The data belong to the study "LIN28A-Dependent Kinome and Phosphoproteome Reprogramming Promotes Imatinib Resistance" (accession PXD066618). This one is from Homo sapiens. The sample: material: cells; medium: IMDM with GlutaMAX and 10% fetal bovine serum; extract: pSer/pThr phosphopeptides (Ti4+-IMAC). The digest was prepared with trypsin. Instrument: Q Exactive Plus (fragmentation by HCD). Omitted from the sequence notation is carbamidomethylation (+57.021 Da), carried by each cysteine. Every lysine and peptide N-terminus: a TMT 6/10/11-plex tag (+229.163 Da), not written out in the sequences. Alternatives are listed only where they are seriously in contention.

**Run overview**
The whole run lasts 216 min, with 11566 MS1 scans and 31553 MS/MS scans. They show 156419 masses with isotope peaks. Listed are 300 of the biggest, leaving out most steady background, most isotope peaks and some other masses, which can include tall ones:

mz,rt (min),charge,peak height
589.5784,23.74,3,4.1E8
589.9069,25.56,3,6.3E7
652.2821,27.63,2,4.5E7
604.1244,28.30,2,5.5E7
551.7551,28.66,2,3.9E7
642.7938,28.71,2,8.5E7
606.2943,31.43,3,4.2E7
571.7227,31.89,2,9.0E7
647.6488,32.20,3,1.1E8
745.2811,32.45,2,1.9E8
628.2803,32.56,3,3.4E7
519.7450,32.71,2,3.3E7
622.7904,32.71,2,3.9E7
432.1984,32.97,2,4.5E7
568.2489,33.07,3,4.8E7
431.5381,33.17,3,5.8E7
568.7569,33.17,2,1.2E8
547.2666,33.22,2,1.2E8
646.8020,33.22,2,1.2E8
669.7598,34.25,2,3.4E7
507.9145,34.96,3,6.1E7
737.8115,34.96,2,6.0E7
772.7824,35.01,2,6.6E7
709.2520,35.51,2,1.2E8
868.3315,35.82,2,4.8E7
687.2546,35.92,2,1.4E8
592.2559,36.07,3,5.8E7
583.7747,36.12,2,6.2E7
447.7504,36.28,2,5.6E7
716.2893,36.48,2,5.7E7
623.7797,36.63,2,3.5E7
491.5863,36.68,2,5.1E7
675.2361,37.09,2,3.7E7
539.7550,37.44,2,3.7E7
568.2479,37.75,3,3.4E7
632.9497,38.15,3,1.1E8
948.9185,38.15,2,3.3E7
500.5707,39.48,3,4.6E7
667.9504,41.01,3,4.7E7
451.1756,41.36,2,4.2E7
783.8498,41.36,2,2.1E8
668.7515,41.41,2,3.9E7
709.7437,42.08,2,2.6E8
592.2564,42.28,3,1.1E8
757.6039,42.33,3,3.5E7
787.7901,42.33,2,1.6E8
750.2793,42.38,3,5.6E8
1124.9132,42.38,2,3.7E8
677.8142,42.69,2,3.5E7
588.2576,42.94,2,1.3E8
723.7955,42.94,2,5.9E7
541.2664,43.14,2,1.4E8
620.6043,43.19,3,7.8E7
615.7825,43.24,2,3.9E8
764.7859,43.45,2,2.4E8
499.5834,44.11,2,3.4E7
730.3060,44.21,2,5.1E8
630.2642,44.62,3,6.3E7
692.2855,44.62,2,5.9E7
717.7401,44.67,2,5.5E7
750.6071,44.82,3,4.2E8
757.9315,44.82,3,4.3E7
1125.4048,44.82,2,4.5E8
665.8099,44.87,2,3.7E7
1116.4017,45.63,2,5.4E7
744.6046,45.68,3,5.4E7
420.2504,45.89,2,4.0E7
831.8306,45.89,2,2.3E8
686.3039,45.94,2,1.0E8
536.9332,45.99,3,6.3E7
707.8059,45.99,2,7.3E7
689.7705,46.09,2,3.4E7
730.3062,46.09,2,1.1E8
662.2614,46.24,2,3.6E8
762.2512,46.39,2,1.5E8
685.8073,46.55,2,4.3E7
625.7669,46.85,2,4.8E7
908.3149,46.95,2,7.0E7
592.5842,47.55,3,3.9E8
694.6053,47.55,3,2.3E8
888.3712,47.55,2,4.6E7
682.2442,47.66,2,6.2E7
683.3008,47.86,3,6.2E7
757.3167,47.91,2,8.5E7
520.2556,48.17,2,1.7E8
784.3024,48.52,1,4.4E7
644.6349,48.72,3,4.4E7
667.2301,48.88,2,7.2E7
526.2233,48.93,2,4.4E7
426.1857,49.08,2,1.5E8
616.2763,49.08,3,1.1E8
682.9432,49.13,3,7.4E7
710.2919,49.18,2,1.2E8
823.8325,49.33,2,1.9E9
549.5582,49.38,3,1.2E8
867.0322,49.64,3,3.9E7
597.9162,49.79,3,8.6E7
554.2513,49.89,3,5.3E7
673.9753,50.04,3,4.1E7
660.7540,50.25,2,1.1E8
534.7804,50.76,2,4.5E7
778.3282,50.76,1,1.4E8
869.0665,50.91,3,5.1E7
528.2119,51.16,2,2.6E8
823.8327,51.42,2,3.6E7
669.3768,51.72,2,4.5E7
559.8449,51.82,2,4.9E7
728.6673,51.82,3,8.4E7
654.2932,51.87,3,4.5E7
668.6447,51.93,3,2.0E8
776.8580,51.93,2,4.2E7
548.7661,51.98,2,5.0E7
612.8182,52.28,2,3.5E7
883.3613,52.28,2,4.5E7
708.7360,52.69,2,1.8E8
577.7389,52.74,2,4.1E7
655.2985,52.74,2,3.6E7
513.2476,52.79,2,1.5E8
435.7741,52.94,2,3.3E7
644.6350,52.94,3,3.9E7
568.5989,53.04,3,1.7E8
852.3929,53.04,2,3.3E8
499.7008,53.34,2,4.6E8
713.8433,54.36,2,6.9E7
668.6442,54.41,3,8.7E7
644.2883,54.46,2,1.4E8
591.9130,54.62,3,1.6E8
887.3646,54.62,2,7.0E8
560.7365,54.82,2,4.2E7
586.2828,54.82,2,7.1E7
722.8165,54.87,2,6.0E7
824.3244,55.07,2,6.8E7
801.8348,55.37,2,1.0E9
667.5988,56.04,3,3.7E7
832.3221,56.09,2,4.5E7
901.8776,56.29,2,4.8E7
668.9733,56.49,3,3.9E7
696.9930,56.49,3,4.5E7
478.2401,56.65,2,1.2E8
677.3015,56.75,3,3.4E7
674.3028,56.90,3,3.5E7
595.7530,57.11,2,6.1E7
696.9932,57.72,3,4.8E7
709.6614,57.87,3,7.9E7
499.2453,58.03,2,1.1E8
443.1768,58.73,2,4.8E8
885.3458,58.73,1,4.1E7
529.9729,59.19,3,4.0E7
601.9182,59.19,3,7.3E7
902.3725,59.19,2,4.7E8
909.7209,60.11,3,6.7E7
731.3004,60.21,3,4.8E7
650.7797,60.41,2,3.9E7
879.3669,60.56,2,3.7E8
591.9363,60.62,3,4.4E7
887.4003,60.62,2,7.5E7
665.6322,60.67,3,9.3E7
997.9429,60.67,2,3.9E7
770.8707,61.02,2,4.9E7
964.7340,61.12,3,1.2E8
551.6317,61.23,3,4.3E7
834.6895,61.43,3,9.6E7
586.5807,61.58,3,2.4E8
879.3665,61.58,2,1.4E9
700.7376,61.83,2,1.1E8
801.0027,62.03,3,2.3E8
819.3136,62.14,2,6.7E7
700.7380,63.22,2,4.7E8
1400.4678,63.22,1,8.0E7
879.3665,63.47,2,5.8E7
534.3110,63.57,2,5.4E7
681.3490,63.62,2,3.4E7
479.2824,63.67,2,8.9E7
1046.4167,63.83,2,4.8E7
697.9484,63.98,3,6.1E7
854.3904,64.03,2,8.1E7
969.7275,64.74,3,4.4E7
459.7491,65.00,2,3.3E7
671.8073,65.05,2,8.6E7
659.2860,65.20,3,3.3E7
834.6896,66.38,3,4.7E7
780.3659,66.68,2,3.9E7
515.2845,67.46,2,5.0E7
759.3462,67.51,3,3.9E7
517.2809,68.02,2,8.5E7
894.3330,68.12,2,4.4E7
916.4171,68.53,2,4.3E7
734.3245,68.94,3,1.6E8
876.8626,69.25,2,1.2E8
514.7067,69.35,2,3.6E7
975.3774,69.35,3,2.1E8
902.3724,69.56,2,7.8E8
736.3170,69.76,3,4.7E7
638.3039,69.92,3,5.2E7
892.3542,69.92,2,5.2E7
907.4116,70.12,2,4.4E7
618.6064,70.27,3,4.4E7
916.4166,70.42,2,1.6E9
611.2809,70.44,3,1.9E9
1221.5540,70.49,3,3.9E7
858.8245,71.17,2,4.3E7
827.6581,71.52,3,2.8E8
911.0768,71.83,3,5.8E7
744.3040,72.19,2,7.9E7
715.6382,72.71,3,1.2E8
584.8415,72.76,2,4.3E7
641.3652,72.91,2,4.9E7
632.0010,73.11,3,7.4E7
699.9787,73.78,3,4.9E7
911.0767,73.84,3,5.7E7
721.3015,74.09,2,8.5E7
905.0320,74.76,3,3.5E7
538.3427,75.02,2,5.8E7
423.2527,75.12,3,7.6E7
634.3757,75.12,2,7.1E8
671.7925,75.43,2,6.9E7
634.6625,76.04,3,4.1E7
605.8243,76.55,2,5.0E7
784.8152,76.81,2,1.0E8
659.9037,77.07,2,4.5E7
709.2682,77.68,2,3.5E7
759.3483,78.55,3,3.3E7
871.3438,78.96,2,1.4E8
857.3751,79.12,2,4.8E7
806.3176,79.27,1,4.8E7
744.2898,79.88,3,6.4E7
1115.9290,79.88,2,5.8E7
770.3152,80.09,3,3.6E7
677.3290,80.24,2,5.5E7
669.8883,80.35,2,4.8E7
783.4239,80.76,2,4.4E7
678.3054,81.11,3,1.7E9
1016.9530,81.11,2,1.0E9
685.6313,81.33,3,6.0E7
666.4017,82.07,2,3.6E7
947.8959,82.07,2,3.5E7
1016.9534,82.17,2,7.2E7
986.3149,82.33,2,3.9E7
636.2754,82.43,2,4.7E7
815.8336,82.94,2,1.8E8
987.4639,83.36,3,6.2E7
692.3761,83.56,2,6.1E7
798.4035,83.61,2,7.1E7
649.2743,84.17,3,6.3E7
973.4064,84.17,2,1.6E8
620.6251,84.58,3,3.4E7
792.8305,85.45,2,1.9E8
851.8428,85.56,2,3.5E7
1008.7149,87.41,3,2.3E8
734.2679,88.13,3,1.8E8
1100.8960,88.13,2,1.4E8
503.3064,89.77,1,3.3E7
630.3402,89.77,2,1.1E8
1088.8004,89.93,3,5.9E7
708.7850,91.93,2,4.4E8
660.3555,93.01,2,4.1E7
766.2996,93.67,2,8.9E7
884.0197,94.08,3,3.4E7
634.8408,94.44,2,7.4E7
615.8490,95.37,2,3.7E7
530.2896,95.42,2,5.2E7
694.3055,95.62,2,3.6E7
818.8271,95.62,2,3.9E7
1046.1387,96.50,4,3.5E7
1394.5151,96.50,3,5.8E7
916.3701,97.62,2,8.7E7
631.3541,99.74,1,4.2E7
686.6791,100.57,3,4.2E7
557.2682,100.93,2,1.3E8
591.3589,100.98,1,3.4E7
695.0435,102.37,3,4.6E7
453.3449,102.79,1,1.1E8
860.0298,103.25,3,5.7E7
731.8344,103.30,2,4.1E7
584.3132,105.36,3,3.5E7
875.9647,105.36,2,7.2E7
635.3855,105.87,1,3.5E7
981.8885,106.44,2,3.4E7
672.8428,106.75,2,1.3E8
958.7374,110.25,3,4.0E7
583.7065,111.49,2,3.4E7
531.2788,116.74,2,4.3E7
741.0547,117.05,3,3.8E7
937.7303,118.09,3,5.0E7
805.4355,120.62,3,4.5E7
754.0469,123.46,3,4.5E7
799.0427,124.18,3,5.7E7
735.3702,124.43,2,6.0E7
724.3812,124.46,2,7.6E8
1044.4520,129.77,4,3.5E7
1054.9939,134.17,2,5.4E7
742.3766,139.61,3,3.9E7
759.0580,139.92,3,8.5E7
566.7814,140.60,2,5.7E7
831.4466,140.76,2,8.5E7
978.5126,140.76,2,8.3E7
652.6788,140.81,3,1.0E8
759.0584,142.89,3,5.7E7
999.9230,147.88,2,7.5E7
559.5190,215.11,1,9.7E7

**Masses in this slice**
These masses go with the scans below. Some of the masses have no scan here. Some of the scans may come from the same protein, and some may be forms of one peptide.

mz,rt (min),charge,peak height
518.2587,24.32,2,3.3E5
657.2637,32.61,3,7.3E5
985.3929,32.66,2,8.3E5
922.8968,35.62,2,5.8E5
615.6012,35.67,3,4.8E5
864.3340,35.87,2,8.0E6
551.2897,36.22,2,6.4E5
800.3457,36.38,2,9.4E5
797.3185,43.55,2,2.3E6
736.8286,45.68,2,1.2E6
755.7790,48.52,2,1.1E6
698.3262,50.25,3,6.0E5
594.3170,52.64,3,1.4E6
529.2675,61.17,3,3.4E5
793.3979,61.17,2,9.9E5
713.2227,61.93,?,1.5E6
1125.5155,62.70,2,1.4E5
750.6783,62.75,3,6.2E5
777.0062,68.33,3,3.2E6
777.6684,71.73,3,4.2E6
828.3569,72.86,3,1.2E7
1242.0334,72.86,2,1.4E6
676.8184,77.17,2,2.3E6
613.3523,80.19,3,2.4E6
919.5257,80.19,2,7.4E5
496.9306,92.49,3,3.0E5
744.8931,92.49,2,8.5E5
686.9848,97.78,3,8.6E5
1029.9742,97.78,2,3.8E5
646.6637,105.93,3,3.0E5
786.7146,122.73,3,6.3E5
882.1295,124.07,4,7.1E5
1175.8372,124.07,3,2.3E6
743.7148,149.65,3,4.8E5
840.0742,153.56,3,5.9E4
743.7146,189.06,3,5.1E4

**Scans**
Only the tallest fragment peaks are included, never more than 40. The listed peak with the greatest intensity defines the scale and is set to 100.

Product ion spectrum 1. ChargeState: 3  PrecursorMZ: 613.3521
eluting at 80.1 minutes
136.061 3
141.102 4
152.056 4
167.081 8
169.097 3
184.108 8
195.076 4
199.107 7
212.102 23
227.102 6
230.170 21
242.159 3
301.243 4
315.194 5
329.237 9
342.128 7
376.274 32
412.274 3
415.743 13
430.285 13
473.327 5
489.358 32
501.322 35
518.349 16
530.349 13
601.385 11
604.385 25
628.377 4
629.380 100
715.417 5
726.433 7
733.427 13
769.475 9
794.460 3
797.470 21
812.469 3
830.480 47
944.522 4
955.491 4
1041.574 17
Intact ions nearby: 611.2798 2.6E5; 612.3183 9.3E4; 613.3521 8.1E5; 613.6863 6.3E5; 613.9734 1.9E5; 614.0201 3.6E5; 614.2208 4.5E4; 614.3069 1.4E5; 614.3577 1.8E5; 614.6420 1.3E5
First choice: VTAQPAPNPEDLK [0.99]
What each peak is:
141.102	internal-PA-CO
169.097	internal-PA
184.108	internal-PN-CO
199.107	internal-PE-CO
212.102	internal-PN
227.102	internal-PE
230.170	intact tag
301.243	a1
329.237	b1
342.128	internal-PED
376.274	y1
412.274	b2-H2O
415.743	y5++
430.285	b2
473.327	a3
489.358	y2
501.322	b3
601.385	a4
604.385	y3
629.380	b4
715.417	y4-H2O
726.433	b5
733.427	y4
769.475	a6
797.470	b6
812.469	y5-H2O
830.480	y5
944.522	y6
1041.574	y7

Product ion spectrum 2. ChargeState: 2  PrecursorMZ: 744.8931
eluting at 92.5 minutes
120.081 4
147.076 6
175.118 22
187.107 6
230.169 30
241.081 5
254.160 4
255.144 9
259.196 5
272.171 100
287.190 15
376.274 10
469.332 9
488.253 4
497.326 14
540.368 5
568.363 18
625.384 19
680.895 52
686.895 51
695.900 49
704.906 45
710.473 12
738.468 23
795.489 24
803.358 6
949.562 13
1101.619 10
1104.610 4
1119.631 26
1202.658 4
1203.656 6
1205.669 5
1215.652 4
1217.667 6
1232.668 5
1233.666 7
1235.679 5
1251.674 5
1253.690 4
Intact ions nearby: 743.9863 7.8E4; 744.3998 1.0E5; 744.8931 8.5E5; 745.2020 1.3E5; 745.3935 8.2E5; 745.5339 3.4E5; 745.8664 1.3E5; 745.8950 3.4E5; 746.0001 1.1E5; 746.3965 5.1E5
First choice: GPLAGLGPGST[Phospho]PR [0.95]
What each peak is:
175.118	y1
230.169	intact tag
254.160	y2-H2O
255.144	y2-NH3
259.196	a1
272.171	y2
287.190	b1
469.332	a3
497.326	b3
540.368	a4
568.363	b4
625.384	b5
695.900	precursor-H3PO4++
710.473	a6
738.468	b6
795.489	b7
949.562	b9
1104.610	y12-H3PO4
1119.631	b11-H3PO4

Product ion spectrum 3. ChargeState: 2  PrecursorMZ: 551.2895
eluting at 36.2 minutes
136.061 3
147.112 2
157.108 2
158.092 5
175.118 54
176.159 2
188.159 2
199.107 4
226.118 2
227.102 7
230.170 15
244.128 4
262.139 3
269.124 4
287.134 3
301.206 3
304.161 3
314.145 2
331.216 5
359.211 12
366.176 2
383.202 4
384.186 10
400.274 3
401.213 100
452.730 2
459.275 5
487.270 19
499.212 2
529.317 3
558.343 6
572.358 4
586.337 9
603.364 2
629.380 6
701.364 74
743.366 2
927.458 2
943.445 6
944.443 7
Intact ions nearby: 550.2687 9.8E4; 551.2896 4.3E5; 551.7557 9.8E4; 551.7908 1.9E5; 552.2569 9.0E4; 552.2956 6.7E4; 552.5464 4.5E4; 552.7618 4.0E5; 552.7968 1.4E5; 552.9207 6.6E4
First choice: EQVDPER [0.99]
What each peak is:
157.108	y1-H2O
158.092	y1-NH3
175.118	y1
199.107	internal-PE-CO
227.102	internal-PE
230.170	intact tag
287.134	y2-NH3
304.161	y2
331.216	a1
359.211	b1
383.202	y3-H2O
384.186	y3-NH3
401.213	y3
459.275	a2
487.270	b2
499.212	y4-NH3
558.343	a3
586.337	b3
701.364	b4
743.366	y6
927.458	b6

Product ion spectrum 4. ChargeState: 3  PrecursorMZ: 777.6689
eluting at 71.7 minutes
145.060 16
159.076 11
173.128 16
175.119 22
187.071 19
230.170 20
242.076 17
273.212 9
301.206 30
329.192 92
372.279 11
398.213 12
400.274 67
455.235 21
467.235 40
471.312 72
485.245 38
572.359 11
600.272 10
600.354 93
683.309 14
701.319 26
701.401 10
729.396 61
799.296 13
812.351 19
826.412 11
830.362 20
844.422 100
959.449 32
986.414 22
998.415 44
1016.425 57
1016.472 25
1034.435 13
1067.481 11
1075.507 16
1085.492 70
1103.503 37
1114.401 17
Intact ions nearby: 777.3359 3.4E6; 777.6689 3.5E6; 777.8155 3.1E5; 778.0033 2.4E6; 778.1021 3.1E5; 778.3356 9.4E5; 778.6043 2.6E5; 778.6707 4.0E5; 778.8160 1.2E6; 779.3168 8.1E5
First choice: AVAEEDN[Deamidated]GSIGEETDSS[Phospho]PGR selected as M+1 [0.90]
What each peak is:
145.060	internal-GS
159.076	internal-GE-CO
175.119	y1
187.071	internal-GE
230.170	intact tag
273.212	a1
301.206	b1
329.192	y3
372.279	a2
398.213	y4-H3PO4
400.274	b2
471.312	b3
485.245	y5-H3PO4
572.359	a4
600.272	y6-H3PO4
600.354	b4
701.319	y7-H3PO4
701.401	a5
729.396	b5
799.296	y7
826.412	b6-H2O
830.362	y8-H3PO4
844.422	b6
959.449	b7
1016.425	y10-H3PO4
1016.472	b8
1075.507	a9
1085.492	b9-H2O
1103.503	b9
1114.401	y10

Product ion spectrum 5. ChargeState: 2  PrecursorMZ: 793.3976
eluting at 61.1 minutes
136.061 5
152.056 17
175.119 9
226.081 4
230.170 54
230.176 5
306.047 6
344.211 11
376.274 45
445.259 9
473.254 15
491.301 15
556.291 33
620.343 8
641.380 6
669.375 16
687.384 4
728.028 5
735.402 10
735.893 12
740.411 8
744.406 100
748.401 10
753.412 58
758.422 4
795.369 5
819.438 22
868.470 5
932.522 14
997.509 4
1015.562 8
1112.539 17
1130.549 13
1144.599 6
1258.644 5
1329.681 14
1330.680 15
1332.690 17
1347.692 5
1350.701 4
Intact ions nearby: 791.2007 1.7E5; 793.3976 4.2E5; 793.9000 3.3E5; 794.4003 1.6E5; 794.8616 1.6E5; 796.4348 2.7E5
First choice: NET[Phospho]IAQEDK [0.99]
What each peak is:
230.170	intact tag
344.211	b1
376.274	y1
445.259	a2
473.254	b2
491.301	y2
556.291	b3-H3PO4
620.343	y3
669.375	b4-H3PO4
740.411	b5-H3PO4
744.406	precursor-H3PO4++
748.401	y4
819.438	y5
868.470	b6-H3PO4
932.522	y6
997.509	b7-H3PO4
1015.562	y7-H3PO4
1112.539	b8-H3PO4
1144.599	y8-H3PO4

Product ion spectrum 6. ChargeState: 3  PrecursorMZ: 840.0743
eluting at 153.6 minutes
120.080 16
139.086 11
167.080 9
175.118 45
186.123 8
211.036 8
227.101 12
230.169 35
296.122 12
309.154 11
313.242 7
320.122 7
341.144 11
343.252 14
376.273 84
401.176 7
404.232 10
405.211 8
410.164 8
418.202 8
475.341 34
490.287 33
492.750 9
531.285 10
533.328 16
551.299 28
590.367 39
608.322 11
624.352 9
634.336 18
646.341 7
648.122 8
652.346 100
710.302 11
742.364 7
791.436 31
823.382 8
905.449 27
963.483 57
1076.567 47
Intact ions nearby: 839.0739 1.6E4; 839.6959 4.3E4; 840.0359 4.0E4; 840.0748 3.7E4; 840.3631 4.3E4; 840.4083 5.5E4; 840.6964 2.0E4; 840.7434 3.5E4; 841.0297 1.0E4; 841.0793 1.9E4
First choice: SSFTPSS[Phospho]PENVIGDFLLQDR [0.70]; SSFTPS[Phospho]SPENVIGDFLLQDR [0.25]
What each peak is (best match):
120.080	imm(F)
175.118	y1
227.101	internal-PE
230.169	intact tag
320.122	internal-GDF
341.144	internal-PEN
401.176	y3-NH3
404.232	b2
418.202	y3
531.285	y4
551.299	b3
624.352	a4
634.336	b4-H2O
652.346	b4
791.436	y6
905.449	b7-H3PO4
963.483	y8
1076.567	y9

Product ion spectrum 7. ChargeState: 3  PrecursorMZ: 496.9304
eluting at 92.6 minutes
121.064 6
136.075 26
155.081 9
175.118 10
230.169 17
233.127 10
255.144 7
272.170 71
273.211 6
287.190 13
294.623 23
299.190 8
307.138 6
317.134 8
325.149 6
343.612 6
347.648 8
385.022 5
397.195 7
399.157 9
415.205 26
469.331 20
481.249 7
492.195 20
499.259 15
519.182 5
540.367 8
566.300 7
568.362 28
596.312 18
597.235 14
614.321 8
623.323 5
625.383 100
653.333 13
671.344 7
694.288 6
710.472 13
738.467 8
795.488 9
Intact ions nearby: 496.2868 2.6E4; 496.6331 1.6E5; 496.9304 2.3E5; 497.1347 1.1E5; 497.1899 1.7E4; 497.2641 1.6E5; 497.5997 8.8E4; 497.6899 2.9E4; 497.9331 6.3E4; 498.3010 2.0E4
Same neutral mass as scan 2, at another charge and at about the same time. The peaks in common include scan 2's b1, b4, b5, b6, b7, y1 and y2.
First choice: GPLAGLGPGST[Phospho]PR [0.90]; GPLAGLGPGS[Phospho]TPR [0.05]
What each peak is (best match):
155.081	internal-GP
175.118	y1
230.169	intact tag
255.144	y2-NH3
272.170	y2
287.190	b1
347.648	y6++
469.331	a3
499.259	y5-H3PO4
540.367	a4
568.362	b4
596.312	y6-H3PO4
597.235	y5
625.383	b5
653.333	y7-H3PO4
694.288	y6
710.472	a6
738.467	b6
795.488	b7

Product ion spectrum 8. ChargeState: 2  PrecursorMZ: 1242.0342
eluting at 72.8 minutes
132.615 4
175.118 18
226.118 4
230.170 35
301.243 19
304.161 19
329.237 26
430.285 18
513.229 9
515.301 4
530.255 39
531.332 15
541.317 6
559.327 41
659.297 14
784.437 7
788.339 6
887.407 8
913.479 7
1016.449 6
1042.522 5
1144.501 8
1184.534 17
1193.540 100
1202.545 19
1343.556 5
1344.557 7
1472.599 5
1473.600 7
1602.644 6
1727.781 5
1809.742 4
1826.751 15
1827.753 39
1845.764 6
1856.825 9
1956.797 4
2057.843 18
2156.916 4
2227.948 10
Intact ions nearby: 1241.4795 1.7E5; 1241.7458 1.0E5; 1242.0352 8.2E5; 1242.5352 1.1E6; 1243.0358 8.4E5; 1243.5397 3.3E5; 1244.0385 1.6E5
First choice: VTEPQEES[Phospho]EEEVEEPEER [0.99]
What each peak is:
175.118	y1
226.118	internal-PQ
230.170	intact tag
301.243	a1
304.161	y2
329.237	b1
430.285	b2
513.229	y4-NH3
530.255	y4
531.332	a3
541.317	b3-H2O
559.327	b3
659.297	y5
784.437	b5
788.339	y6
887.407	y7
913.479	b6
1016.449	y8
1042.522	b7
1343.556	y11-H3PO4
1344.557	y11-H3PO4 iso1
1472.599	y12-H3PO4
1473.600	y12-H3PO4 iso1
1826.751	y15-H3PO4

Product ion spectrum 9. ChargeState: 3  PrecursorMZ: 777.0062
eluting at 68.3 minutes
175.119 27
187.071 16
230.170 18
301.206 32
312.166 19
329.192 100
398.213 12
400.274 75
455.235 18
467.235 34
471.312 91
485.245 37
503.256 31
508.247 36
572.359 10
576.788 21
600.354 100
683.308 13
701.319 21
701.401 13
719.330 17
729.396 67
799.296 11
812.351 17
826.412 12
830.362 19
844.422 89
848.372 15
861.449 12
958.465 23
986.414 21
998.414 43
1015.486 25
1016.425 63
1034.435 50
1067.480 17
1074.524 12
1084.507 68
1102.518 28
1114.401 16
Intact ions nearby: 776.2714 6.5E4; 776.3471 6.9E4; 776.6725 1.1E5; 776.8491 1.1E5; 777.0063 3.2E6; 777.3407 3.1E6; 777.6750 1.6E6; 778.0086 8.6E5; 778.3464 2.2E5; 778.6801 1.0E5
First choice: AVAEEDNGSIGEETDSS[Phospho]PGR [0.95]
What each peak is:
175.119	y1
187.071	internal-GE
230.170	intact tag
301.206	b1
312.166	y3-NH3
329.192	y3
398.213	y4-H3PO4
400.274	b2
471.312	b3
485.245	y5-H3PO4
572.359	a4
600.354	b4
701.319	y7-H3PO4
701.401	a5
729.396	b5
799.296	y7
826.412	b6-H2O
830.362	y8-H3PO4
844.422	b6
958.465	b7
1015.486	b8
1016.425	y10-H3PO4
1074.524	a9
1084.507	b9-H2O
1102.518	b9
1114.401	y10

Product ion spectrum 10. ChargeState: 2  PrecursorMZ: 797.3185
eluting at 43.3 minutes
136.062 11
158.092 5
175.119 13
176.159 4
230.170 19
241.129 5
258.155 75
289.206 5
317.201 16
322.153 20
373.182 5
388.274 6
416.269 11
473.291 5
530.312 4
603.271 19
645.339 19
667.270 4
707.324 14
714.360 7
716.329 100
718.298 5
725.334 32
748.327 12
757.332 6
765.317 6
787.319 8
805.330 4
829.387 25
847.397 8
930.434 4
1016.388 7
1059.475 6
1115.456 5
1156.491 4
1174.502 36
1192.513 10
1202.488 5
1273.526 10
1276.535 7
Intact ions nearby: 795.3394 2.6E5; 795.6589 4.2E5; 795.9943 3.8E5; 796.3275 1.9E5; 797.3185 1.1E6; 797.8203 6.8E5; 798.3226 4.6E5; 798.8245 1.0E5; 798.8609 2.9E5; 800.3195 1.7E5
First choice: SVGGDS[Phospho]DTEDM[Oxidation]R [0.95]
What each peak is:
158.092	y1-NH3
175.119	y1
230.170	intact tag
258.155	y2-CH4SO
289.206	a1
317.201	b1
322.153	y2
373.182	y3-CH4SO
388.274	a2
416.269	b2
473.291	b3
530.312	b4
603.271	y5-CH4SO
645.339	b5
667.270	y5
714.360	b6-H3PO4
718.298	y6-CH4SO
748.327	precursor-H3PO4++
765.317	precursor-CH4SO++
829.387	b7-H3PO4
930.434	b8-H3PO4
1059.475	b9-H3PO4
1174.502	b10-H3PO4

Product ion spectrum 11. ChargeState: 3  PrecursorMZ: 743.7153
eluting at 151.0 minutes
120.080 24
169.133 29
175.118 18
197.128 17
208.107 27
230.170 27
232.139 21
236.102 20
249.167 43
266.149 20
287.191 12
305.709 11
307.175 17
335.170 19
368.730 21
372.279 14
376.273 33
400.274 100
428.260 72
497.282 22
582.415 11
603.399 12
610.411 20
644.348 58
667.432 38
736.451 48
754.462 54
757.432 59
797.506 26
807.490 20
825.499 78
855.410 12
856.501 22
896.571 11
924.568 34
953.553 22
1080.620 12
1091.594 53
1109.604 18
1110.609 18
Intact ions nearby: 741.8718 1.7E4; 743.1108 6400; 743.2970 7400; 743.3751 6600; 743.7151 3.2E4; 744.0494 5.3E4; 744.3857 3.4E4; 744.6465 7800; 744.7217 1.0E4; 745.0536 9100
First choice: GLPLGSAVSS[Phospho]PVLFS[Phospho]PVGR [0.80]; GLPLGSAVS[Phospho]SPVLFS[Phospho]PVGR [0.20]
What each peak is (best match):
120.080	imm(F)
169.133	internal-PV-CO
175.118	y1
197.128	internal-PV
230.170	intact tag
232.139	y2
287.191	b1
372.279	a2
400.274	b2
428.260	y4
497.282	y5-H3PO4
582.415	a4
610.411	b4
644.348	y6-H3PO4
667.432	b5
736.451	b6-H2O
754.462	b6
757.432	y7-H3PO4
797.506	a7
807.490	b7-H2O
825.499	b7
855.410	y7
856.501	y8-H3PO4
896.571	a8
924.568	b8
953.553	y9-H3PO4
1080.620	b10-H3PO4

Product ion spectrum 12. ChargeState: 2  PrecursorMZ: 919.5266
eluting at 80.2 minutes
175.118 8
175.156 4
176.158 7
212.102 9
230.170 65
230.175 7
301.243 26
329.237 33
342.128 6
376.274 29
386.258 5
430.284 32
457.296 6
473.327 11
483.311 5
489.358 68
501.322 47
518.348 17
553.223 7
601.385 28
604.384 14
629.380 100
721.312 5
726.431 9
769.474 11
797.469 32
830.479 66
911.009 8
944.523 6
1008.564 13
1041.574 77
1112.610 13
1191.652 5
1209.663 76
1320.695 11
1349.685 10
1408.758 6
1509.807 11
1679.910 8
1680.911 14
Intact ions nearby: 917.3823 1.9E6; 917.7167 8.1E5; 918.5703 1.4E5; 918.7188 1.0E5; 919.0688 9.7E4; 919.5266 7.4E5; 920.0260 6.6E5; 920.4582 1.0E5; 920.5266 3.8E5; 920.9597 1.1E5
Same neutral mass as scan 1, at another charge and at about the same time. The peaks in common include that scan's b5, b6, y1, y2, y3, y5, y6 and y7.
First choice: VTAQPAPNPEDLK [0.99]
What each peak is:
212.102	internal-PN
230.170	intact tag
301.243	a1
329.237	b1
342.128	internal-PED
376.274	y1
430.284	b2
473.327	a3
483.311	b3-H2O
489.358	y2
501.322	b3
553.223	internal-PNPED
601.385	a4
604.384	y3
629.380	b4
726.431	b5
769.474	a6
797.469	b6
830.479	y5
911.009	precursor-NH3++
944.523	y6
1008.564	b8
1041.574	y7
1112.610	y8
1191.652	y9-H2O
1209.663	y9
1320.695	y10-NH3
1349.685	b11
1408.758	y11
1509.807	y12

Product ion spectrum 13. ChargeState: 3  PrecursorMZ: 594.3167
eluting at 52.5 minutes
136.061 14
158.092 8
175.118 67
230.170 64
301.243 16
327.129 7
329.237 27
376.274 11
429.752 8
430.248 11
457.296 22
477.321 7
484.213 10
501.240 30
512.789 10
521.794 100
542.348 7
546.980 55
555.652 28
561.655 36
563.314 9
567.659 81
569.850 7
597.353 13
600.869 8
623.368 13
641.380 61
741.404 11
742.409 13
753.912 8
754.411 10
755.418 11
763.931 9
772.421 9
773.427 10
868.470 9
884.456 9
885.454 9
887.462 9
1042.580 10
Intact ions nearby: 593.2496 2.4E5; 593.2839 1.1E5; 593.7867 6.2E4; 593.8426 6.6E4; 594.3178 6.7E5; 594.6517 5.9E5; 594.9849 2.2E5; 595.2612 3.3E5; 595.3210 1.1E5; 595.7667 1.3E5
First choice: VQTT[Phospho]PSKPGGDR [0.95]; VQT[Phospho]TPSKPGGDR [0.05]
What each peak is (best match):
158.092	y1-NH3
175.118	y1
230.170	intact tag
301.243	a1
327.129	internal-PGGD
329.237	b1
429.752	y6++
457.296	b2
484.213	y5-NH3
501.240	y5
512.789	y8-H2O++
521.794	y8++
542.348	internal-PSK
561.655	precursor-H3PO4+++
563.314	y9-H3PO4++
641.380	b4-H3PO4
1042.580	y8

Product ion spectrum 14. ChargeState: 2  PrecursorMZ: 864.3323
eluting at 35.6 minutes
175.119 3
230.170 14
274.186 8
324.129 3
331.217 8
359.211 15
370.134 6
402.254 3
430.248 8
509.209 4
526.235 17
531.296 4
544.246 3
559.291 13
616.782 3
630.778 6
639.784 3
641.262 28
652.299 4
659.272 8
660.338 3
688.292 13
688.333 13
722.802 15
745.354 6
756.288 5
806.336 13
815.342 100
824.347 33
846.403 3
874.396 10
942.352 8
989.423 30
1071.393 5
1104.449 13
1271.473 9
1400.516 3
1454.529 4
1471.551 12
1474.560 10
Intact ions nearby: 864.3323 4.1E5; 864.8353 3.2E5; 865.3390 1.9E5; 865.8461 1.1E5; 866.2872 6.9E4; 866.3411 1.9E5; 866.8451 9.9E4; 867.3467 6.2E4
First choice: no confident match

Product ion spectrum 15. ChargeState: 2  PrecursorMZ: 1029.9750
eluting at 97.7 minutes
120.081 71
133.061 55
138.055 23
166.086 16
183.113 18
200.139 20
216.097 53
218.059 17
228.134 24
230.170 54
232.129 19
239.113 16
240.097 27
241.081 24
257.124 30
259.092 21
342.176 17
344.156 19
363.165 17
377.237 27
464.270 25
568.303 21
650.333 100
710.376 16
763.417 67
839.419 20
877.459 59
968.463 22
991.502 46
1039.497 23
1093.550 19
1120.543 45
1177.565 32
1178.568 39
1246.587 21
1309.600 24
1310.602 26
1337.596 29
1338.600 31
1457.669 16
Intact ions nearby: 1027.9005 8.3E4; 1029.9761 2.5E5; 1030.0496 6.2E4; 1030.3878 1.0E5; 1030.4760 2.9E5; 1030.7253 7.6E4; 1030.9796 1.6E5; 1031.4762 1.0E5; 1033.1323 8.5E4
First choice: FSGELNNEGCFSQQVN [0.99]
What each peak is:
120.081	imm(F)
133.061	y1
200.139	internal-LN-CO
216.097	internal-SQ
218.059	internal-GC
228.134	internal-LN
230.170	intact tag
232.129	y2
257.124	internal-QQ
342.176	y3-H2O
344.156	internal-SQQ
363.165	internal-FSQ
377.237	b1
464.270	b2
650.333	b4
763.417	b5
877.459	b6
991.502	b7
1120.543	b8
1177.565	b9
1178.568	b9 iso1
1309.600	a10
1310.602	a10 iso1
1337.596	b10
1338.600	b10 iso1

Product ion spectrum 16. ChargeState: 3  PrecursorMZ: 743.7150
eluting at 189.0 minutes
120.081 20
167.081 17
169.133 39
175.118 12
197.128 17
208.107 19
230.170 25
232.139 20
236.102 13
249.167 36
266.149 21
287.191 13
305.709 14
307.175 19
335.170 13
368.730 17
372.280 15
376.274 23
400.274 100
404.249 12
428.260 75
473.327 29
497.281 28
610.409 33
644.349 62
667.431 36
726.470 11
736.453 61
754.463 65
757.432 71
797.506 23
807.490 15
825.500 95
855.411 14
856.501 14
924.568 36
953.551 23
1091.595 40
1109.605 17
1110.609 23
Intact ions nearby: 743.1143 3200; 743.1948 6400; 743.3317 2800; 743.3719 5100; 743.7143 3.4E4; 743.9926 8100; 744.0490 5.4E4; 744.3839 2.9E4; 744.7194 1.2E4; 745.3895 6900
First choice: GLPLGSAVSS[Phospho]PVLFS[Phospho]PVGR [0.90]; GLPLGSAVS[Phospho]SPVLFS[Phospho]PVGR [0.10]
What each peak is (best match):
120.081	imm(F)
169.133	internal-PV-CO
175.118	y1
197.128	internal-PV
230.170	intact tag
232.139	y2
287.191	b1
372.280	a2
400.274	b2
428.260	y4
497.281	y5-H3PO4
610.409	b4
644.349	y6-H3PO4
667.431	b5
726.470	a6
736.453	b6-H2O
754.463	b6
757.432	y7-H3PO4
797.506	a7
807.490	b7-H2O
825.500	b7
855.411	y7
856.501	y8-H3PO4
924.568	b8
953.551	y9-H3PO4

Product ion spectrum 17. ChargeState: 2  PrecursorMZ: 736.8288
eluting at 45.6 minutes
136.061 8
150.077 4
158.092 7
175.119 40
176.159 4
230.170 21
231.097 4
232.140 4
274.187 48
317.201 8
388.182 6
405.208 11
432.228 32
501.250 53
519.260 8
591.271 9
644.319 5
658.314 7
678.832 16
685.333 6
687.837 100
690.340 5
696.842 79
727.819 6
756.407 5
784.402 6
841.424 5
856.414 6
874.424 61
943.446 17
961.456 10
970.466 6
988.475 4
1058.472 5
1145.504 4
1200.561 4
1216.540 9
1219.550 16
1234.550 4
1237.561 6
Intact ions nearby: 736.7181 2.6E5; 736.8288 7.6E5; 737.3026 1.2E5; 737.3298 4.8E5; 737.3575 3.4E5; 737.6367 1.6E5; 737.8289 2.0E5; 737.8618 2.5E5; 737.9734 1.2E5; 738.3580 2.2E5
First choice: SDS[Phospho]PSVGETER [0.95]
What each peak is:
158.092	y1-NH3
175.119	y1
230.170	intact tag
231.097	internal-ET
317.201	b1
388.182	y3-NH3
405.208	y3
432.228	b2
501.250	b3-H3PO4
591.271	y5
685.333	b5-H3PO4
687.837	precursor-H3PO4++
690.340	y6
727.819	precursor-H2O++
784.402	b6-H3PO4
841.424	b7-H3PO4
856.414	y8-H2O
874.424	y8
943.446	y9-H3PO4
970.466	b8-H3PO4
1058.472	y10-H3PO4
1200.561	b10-H3PO4

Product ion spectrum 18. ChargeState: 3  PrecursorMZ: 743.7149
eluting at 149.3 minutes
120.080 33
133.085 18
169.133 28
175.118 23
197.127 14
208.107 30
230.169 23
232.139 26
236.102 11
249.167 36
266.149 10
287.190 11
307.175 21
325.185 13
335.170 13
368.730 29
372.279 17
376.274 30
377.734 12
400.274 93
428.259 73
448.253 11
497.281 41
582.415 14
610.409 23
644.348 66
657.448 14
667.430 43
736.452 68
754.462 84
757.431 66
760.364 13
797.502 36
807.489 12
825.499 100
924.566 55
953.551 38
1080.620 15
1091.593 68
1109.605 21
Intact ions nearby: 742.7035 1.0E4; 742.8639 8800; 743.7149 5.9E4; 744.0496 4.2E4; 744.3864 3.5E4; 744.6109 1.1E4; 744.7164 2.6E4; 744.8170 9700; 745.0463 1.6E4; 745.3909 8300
The same precursor as scan 16, but 40 min earlier. Shared peaks include scan 16's b4, b5, b6, b7, b8, y1, y2 and y4.
First choice: GLPLGSAVSS[Phospho]PVLFS[Phospho]PVGR [0.85]; GLPLGSAVS[Phospho]SPVLFS[Phospho]PVGR [0.15]
What each peak is (best match):
120.080	imm(F)
169.133	internal-PV-CO
175.118	y1
197.127	internal-PV
230.169	intact tag
232.139	y2
287.190	b1
372.279	a2
400.274	b2
428.259	y4
497.281	y5-H3PO4
582.415	a4
610.409	b4
644.348	y6-H3PO4
667.430	b5
736.452	b6-H2O
754.462	b6
757.431	y7-H3PO4
797.502	a7
807.489	b7-H2O
825.499	b7
924.566	b8
953.551	y9-H3PO4
1080.620	b10-H3PO4

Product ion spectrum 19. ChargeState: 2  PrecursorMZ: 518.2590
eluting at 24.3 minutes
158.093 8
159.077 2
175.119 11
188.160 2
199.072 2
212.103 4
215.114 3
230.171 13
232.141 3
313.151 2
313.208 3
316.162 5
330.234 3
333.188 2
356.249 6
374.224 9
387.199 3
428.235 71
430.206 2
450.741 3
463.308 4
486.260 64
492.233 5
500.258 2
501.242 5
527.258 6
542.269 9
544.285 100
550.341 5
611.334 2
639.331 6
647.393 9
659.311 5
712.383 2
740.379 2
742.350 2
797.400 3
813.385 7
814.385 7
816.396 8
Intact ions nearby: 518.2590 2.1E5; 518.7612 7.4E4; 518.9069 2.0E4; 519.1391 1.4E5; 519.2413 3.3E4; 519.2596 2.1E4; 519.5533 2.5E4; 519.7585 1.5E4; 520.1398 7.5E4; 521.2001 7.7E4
First choice: M[Oxidation]DPNTGR [0.99]
What each peak is:
158.093	y1-NH3
175.119	y1
215.114	y2-NH3
230.171	intact tag
232.141	y2
313.151	internal-PNT
316.162	y3-NH3
333.188	y3
428.235	b2-CH4SO
430.206	y4-NH3
486.260	precursor-CH4SO++
492.233	b2
527.258	y5-NH3
544.285	y5
639.331	b4-CH4SO
659.311	y6
740.379	b5-CH4SO
797.400	b6-CH4SO

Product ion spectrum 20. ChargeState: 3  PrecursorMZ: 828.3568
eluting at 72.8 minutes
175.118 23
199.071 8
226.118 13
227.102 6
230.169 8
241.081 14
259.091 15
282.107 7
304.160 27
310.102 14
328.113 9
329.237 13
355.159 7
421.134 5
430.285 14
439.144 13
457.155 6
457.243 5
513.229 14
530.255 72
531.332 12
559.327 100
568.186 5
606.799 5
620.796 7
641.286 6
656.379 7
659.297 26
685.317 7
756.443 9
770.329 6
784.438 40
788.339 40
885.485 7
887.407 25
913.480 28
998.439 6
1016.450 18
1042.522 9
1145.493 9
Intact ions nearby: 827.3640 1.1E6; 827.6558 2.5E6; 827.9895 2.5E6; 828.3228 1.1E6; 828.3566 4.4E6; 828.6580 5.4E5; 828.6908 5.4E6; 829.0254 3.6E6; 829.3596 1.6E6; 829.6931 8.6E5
The same neutral mass as scan 8, at another charge and at about the same time. Shared peaks include scan 8's b7, y1, y2, y4, y5, y6, y7 and y8.
First choice: VTEPQEES[Phospho]EEEVEEPEER [0.99]
What each peak is:
175.118	y1
226.118	internal-PQ
227.102	internal-EP
230.169	intact tag
241.081	internal-EE-H2O
259.091	internal-EE
304.160	y2
329.237	b1
355.159	internal-EPQ
430.285	b2
513.229	y4-NH3
530.255	y4
531.332	a3
559.327	b3
641.286	y5-H2O
656.379	b4
659.297	y5
756.443	a5
770.329	y6-H2O
784.438	b5
788.339	y6
885.485	a6
887.407	y7
913.480	b6
998.439	y8-H2O
1016.450	y8
1042.522	b7
1145.493	y9

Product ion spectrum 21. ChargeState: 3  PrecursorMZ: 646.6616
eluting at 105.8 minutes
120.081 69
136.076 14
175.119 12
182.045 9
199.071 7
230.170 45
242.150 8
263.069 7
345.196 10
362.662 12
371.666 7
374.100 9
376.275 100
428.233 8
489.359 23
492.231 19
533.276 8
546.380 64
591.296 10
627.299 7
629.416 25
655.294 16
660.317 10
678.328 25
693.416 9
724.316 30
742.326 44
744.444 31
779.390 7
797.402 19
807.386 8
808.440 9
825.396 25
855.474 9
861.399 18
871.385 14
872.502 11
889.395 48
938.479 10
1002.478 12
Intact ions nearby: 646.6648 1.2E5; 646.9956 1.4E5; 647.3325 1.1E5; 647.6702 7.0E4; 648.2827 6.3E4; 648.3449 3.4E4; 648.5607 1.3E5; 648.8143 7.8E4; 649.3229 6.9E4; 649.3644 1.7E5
First choice: DM[Oxidation]YSFLQDM[Oxidation]GLK [0.99]
What each peak is:
120.081	imm(F)
136.076	imm(Y)
230.170	intact tag
242.150	internal-LQ
263.069	internal-DM[Oxidation]
345.196	b1
376.275	y1
428.233	b2-CH4SO
489.359	y2
492.231	b2
546.380	y3
591.296	b3-CH4SO
627.299	a3
629.416	y4-CH4SO
655.294	b3
678.328	b4-CH4SO
693.416	y4
724.316	b4-H2O
742.326	b4
744.444	y5-CH4SO
797.402	y11++
808.440	y5
825.396	b5-CH4SO
861.399	a5
871.385	b5-H2O
872.502	y6-CH4SO
889.395	b5
938.479	b6-CH4SO
1002.478	b6

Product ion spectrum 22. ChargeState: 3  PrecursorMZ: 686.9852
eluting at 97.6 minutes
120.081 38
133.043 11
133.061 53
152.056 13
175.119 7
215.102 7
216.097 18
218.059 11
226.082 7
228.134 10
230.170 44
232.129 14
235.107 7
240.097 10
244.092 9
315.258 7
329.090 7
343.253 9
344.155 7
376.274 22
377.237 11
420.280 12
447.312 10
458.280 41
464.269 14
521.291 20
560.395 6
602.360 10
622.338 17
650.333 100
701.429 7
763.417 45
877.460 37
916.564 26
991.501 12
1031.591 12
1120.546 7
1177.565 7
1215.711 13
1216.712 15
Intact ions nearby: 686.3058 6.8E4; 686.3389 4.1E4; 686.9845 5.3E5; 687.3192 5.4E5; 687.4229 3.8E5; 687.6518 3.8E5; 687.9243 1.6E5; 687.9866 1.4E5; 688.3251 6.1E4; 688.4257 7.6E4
Same neutral mass as scan 15, at another charge and at about the same time. Shared peaks include that scan's b4, b5, b6, b7, b8, b9, y1 and y2.
First choice: FSGELNNEGCFSQQVN [0.99]
What each peak is:
120.081	imm(F)
133.043	imm(C(cam))
133.061	y1
215.102	y2-NH3
216.097	internal-SQ
218.059	internal-GC
226.082	internal-NE-H2O
228.134	internal-LN
230.170	intact tag
232.129	y2
235.107	internal-FS
244.092	internal-NE
344.155	internal-SQQ
377.237	b1
464.269	b2
521.291	b3
622.338	a4
650.333	b4
763.417	b5
877.460	b6
991.501	b7
1120.546	b8
1177.565	b9

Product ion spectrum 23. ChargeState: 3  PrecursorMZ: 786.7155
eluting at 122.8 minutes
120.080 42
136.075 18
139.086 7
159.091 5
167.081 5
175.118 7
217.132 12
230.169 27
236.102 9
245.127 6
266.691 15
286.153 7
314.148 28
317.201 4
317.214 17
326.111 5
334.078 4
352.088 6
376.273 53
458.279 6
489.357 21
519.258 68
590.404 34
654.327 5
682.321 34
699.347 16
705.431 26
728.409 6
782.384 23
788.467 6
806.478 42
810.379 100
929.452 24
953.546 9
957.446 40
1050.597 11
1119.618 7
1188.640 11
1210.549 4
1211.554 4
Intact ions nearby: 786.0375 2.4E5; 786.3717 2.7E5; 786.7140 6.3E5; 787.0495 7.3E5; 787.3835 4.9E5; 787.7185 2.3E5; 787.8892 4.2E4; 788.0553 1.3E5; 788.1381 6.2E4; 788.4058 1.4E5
First choice: SSDYQFPSS[Phospho]PFTDTLK [0.90]; SSDYQFPS[Phospho]SPFTDTLK [0.10]
What each peak is (best match):
120.080	imm(F)
136.075	imm(Y)
217.132	internal-FP-CO
230.169	intact tag
245.127	internal-FP
317.201	b1
334.078	internal-PSS[Phospho]-H2O
352.088	internal-PSS[Phospho]
376.273	y1
489.357	y2
519.258	b3
590.404	y3
654.327	a4
682.321	b4
705.431	y4
782.384	a5
788.467	y5-H2O
806.478	y5
810.379	b5
929.452	a6
953.546	y6
957.446	b6
1050.597	y7
1119.618	y8-H3PO4
1210.549	b9-H3PO4
1211.554	b9-H3PO4 iso1

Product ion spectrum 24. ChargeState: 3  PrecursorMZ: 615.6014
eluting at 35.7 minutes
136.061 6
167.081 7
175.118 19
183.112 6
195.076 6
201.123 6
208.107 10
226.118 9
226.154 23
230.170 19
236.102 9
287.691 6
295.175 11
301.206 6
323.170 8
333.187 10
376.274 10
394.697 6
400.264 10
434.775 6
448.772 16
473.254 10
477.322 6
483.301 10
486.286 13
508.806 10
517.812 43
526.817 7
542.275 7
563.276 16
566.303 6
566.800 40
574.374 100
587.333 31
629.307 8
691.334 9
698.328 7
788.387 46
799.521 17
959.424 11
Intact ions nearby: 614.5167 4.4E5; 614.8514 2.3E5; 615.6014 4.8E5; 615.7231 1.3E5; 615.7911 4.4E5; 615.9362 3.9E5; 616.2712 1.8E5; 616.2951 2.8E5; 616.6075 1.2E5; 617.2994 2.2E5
First choice: ENS[Phospho]SSQDPQTEGTR [0.50]; ENSS[Phospho]SQDPQTEGTR [0.25]; ENSSS[Phospho]QDPQTEGTR [0.20]
What each peak is (best match):
175.118	y1
230.170	intact tag
333.187	y3
394.697	y7++
473.254	b2
542.275	b3-H3PO4
563.276	y5
629.307	b4-H3PO4
691.334	y6
788.387	y7
959.424	b7-H3PO4

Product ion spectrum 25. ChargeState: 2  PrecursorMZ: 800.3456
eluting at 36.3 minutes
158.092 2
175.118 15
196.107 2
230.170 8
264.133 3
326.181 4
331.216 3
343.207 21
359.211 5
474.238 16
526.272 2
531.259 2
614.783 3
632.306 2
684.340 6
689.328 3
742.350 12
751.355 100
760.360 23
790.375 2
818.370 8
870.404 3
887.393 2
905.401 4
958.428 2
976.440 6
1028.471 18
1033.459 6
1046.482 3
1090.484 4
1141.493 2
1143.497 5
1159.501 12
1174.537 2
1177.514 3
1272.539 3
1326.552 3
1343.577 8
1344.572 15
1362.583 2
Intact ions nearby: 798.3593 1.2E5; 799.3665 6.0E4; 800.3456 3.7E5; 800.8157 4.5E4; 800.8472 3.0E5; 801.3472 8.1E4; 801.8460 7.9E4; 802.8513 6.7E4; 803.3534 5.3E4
First choice: EDGTGESAGGS[Phospho]PAR [0.99]
What each peak is:
158.092	y1-NH3
175.118	y1
230.170	intact tag
326.181	y3-NH3
331.216	a1
343.207	y3
359.211	b1
474.238	b2
526.272	y6-H3PO4
531.259	b3
632.306	b4
684.340	y8-H3PO4
689.328	b5
751.355	precursor-H3PO4++
790.375	a6
818.370	b6
870.404	y10-H3PO4
887.393	b7-H2O
905.401	b7
958.428	b8-H2O
976.440	b8
1028.471	y12-H3PO4
1033.459	b9
1090.484	b10
1143.497	y13-H3PO4
1159.501	b11-H3PO4

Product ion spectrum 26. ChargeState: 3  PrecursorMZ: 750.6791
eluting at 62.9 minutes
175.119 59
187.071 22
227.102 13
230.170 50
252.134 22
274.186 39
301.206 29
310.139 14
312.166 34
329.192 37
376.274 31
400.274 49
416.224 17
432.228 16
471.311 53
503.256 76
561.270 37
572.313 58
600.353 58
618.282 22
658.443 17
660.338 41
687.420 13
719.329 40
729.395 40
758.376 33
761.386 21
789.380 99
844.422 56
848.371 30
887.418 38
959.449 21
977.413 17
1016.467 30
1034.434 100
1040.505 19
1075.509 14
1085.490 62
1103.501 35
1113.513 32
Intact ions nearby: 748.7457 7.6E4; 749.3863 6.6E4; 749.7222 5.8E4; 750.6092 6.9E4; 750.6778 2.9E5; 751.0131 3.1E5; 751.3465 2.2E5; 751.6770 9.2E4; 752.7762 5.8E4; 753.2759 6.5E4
Relative to scan 9, the neutral mass is about 78.98 Da lighter. Recurring here: scan 9's b1, b2, b3, b4, b5, b6, y1 and y3.
First choice: AVAEEDN[Deamidated]GSIGEETDSSPGR [0.99]
What each peak is:
175.119	y1
187.071	internal-GE
230.170	intact tag
252.134	y5++
301.206	b1
312.166	y3-NH3
329.192	y3
400.274	b2
416.224	y4
471.311	b3
503.256	y5
600.353	b4
618.282	y6
719.329	y7
729.395	b5
844.422	b6
848.371	y8
959.449	b7
977.413	y9
1016.467	b8
1034.434	y10
1075.509	a9
1085.490	b9-H2O
1103.501	b9

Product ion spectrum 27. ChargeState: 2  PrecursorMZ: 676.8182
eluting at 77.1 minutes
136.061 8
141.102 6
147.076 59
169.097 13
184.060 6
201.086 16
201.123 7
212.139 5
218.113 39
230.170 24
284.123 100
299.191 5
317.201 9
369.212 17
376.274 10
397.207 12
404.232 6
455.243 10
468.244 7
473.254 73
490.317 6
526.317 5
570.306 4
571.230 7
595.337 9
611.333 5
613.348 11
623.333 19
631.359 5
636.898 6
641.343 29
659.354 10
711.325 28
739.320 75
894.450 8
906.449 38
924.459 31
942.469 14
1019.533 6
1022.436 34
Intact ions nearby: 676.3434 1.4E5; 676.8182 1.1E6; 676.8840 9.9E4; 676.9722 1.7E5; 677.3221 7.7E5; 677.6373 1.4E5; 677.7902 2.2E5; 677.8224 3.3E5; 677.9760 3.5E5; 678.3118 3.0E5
First choice: SSS[Phospho]PAPADIAQ [0.98]
What each peak is:
141.102	internal-PA-CO
147.076	y1
169.097	internal-PA
201.086	y2-NH3
218.113	y2
230.170	intact tag
284.123	internal-PAD
317.201	b1
397.207	internal-PADI
404.232	b2
468.244	internal-PADIA
473.254	b3-H3PO4
570.306	b4-H3PO4
571.230	b3
641.343	b5-H3PO4
711.325	a5
739.320	b5
924.459	b8-H3PO4
1022.436	b8

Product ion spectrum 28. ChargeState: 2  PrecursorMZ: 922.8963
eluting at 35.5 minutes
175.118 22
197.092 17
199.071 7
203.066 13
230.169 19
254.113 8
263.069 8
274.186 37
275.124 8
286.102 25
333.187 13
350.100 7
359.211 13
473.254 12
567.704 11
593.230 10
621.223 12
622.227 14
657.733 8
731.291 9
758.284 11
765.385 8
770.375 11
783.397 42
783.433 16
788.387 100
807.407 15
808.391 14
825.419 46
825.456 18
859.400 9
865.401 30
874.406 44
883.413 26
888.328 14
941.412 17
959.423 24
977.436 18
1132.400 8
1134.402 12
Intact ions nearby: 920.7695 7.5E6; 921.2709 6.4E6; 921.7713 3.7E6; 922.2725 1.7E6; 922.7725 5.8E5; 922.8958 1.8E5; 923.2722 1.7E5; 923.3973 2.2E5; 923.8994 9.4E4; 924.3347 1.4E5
First choice: ENS[Phospho]SSQDPQTEGTR [0.35]; ENSS[Phospho]SQDPQTEGTR [0.30]; ENSSS[Phospho]QDPQTEGTR [0.25]
What each peak is (best match):
175.118	y1
230.169	intact tag
333.187	y3
359.211	b1
473.254	b2
770.375	y7-H2O
788.387	y7
959.423	b7-H3PO4

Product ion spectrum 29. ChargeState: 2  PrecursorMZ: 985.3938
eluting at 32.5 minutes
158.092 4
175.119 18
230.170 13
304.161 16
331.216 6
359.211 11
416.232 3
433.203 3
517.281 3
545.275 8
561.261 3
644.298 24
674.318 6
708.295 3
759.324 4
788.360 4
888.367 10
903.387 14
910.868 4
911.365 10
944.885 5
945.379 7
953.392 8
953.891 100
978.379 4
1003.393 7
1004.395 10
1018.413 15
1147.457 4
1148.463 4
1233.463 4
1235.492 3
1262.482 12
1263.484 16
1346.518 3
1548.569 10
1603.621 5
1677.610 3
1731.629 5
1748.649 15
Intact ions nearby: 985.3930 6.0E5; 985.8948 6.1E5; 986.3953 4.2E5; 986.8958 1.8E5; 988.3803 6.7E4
First choice: EGEENDDEDM[Oxidation]QEER [0.99]
What each peak is:
158.092	y1-NH3
175.119	y1
230.170	intact tag
304.161	y2
331.216	a1
359.211	b1
416.232	b2
433.203	y3
517.281	a3
545.275	b3
561.261	y4
644.298	y5-CH4SO
674.318	b4
708.295	y5
759.324	y6-CH4SO
788.360	b5
888.367	y7-CH4SO
903.387	b6
953.392	precursor-CH4SO++
1003.393	y8-CH4SO
1018.413	b7
1147.457	b8
1148.463	b8 iso1
1262.482	b9
1263.484	b9 iso1

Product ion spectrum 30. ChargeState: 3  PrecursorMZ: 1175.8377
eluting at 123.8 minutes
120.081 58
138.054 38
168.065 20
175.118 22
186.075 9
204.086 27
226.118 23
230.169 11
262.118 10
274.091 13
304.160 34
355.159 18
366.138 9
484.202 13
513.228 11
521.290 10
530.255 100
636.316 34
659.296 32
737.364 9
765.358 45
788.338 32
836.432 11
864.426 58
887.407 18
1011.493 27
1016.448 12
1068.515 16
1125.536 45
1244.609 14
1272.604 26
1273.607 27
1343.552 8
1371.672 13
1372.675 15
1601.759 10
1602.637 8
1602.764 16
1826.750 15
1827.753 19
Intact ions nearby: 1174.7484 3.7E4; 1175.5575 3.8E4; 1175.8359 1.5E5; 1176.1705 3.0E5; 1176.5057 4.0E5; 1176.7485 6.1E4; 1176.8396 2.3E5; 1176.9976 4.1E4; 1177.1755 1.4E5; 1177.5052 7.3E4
Compared with scan 8, the neutral mass is about 1042.44 Da heavier. Shared peaks include that scan's y1, y2, y4, y5, y6, y7 and y8. Shifted by that mass: that scan's b1 to 1371.672 (b10 here), b3 to 1601.759 (b12 here).
First choice: YQDEVFGGFVTEPQEES[Phospho]EEEVEEPEER [0.99]
What each peak is:
120.081	imm(F)
175.118	y1
226.118	internal-PQ
230.169	intact tag
262.118	internal-FGG
304.160	y2
355.159	internal-EPQ
484.202	internal-EPQE
513.228	y4-NH3
521.290	b2
530.255	y4
636.316	b3
659.296	y5
737.364	a4
765.358	b4
788.338	y6
836.432	a5
864.426	b5
887.407	y7
1011.493	b6
1016.448	y8
1068.515	b7
1125.536	b8
1244.609	a9
1272.604	b9
1273.607	b9 iso1
1343.552	y11-H3PO4
1371.672	b10
1372.675	b10 iso1
1601.759	b12
1602.764	b12 iso1
1826.750	y15-H3PO4
1827.753	y15-H3PO4 iso1

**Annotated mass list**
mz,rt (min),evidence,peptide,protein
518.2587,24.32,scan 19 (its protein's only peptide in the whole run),M[Oxidation]DPNTGR,HNRNPAB (rests on one peptide)
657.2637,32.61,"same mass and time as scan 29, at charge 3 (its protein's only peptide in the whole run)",EGEENDDEDM[Oxidation]QEER,POLR1A (rests on one peptide)
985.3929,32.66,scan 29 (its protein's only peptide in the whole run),EGEENDDEDM[Oxidation]QEER,POLR1A (rests on one peptide)
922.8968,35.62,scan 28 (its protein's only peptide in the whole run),ENS[Phospho]SSQDPQTEGTR (site uncertain),PVR (rests on one peptide)
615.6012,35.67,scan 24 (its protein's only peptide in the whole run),ENS[Phospho]SSQDPQTEGTR (site uncertain),PVR (rests on one peptide)
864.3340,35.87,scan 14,not assigned,-
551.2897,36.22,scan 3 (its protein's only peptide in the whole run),EQVDPER,SCCPDH (rests on one peptide)
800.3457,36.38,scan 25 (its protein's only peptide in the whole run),EDGTGESAGGS[Phospho]PAR,SNPH (rests on one peptide)
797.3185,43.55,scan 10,SVGGDS[Phospho]DTEDM[Oxidation]R,TASOR
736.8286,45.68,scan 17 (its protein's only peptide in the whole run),SDS[Phospho]PSVGETER,PAPOLG (rests on one peptide)
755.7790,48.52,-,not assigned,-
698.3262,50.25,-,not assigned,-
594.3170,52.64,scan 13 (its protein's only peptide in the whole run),VQTT[Phospho]PSKPGGDR (site uncertain),CDC20 (rests on one peptide)
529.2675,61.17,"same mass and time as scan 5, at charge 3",NET[Phospho]IAQEDK,NUP133
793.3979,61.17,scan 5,NET[Phospho]IAQEDK,NUP133
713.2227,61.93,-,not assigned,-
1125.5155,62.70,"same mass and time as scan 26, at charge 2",AVAEEDN[Deamidated]GSIGEETDSSPGR,STIM1
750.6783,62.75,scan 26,AVAEEDN[Deamidated]GSIGEETDSSPGR,STIM1
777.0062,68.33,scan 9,AVAEEDNGSIGEETDSS[Phospho]PGR,STIM1
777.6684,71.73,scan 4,AVAEEDN[Deamidated]GSIGEETDSS[Phospho]PGR selected as M+1,STIM1
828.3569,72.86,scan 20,VTEPQEES[Phospho]EEEVEEPEER,G3BP1
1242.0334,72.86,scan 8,VTEPQEES[Phospho]EEEVEEPEER,G3BP1
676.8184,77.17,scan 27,SSS[Phospho]PAPADIAQ,G3BP1
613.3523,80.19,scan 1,VTAQPAPNPEDLK,"A2M of Bos taurus, a contaminant"
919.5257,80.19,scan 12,VTAQPAPNPEDLK,"A2M of Bos taurus, a contaminant"
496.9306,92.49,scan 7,GPLAGLGPGST[Phospho]PR (site uncertain),NUP133
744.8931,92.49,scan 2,GPLAGLGPGST[Phospho]PR,NUP133
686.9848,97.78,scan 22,FSGELNNEGCFSQQVN,"A2M of Bos taurus, a contaminant"
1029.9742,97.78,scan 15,FSGELNNEGCFSQQVN,"A2M of Bos taurus, a contaminant"
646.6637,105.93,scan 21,DM[Oxidation]YSFLQDM[Oxidation]GLK,"A2M of Bos taurus, a contaminant"
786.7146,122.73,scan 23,SSDYQFPSS[Phospho]PFTDTLK (site uncertain),TASOR
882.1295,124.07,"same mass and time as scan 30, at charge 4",YQDEVFGGFVTEPQEES[Phospho]EEEVEEPEER,G3BP1
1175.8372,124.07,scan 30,YQDEVFGGFVTEPQEES[Phospho]EEEVEEPEER,G3BP1
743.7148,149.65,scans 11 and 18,GLPLGSAVSS[Phospho]PVLFS[Phospho]PVGR (site uncertain),NUP133
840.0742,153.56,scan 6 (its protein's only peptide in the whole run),SSFTPSS[Phospho]PENVIGDFLLQDR (site uncertain),HIVEP1 (rests on one peptide)
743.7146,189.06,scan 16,GLPLGSAVSS[Phospho]PVLFS[Phospho]PVGR (site uncertain),NUP133

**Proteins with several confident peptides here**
- Scans 1, 12, 15, 21 and 22: 3 peptides of Alpha-2-macroglobulin (A2M, Q7SIH1, Bos taurus), a common contaminant. These scans cover residues 290-305, 667-678 and 1254-1266 of its 1510 residues.
- Scans 2, 5, 7, 11, 16 and 18: 3 peptides of Nuclear pore complex protein Nup133 (NUP133, Q8WUM0). These scans cover residues 18-30, 36-54 and 510-518 of its 1156 residues.
- Scans 8, 20, 27 and 30: 3 peptides of Ras GTPase-activating protein-binding protein 1 (G3BP1, Q13283). These scans cover residues 133-159 and 230-240 of its 466 residues.
- Scans 10 and 23: 2 peptides of Protein TASOR (TASOR, Q9UK61). These scans cover residues 694-705 and 971-986 of its 1670 residues.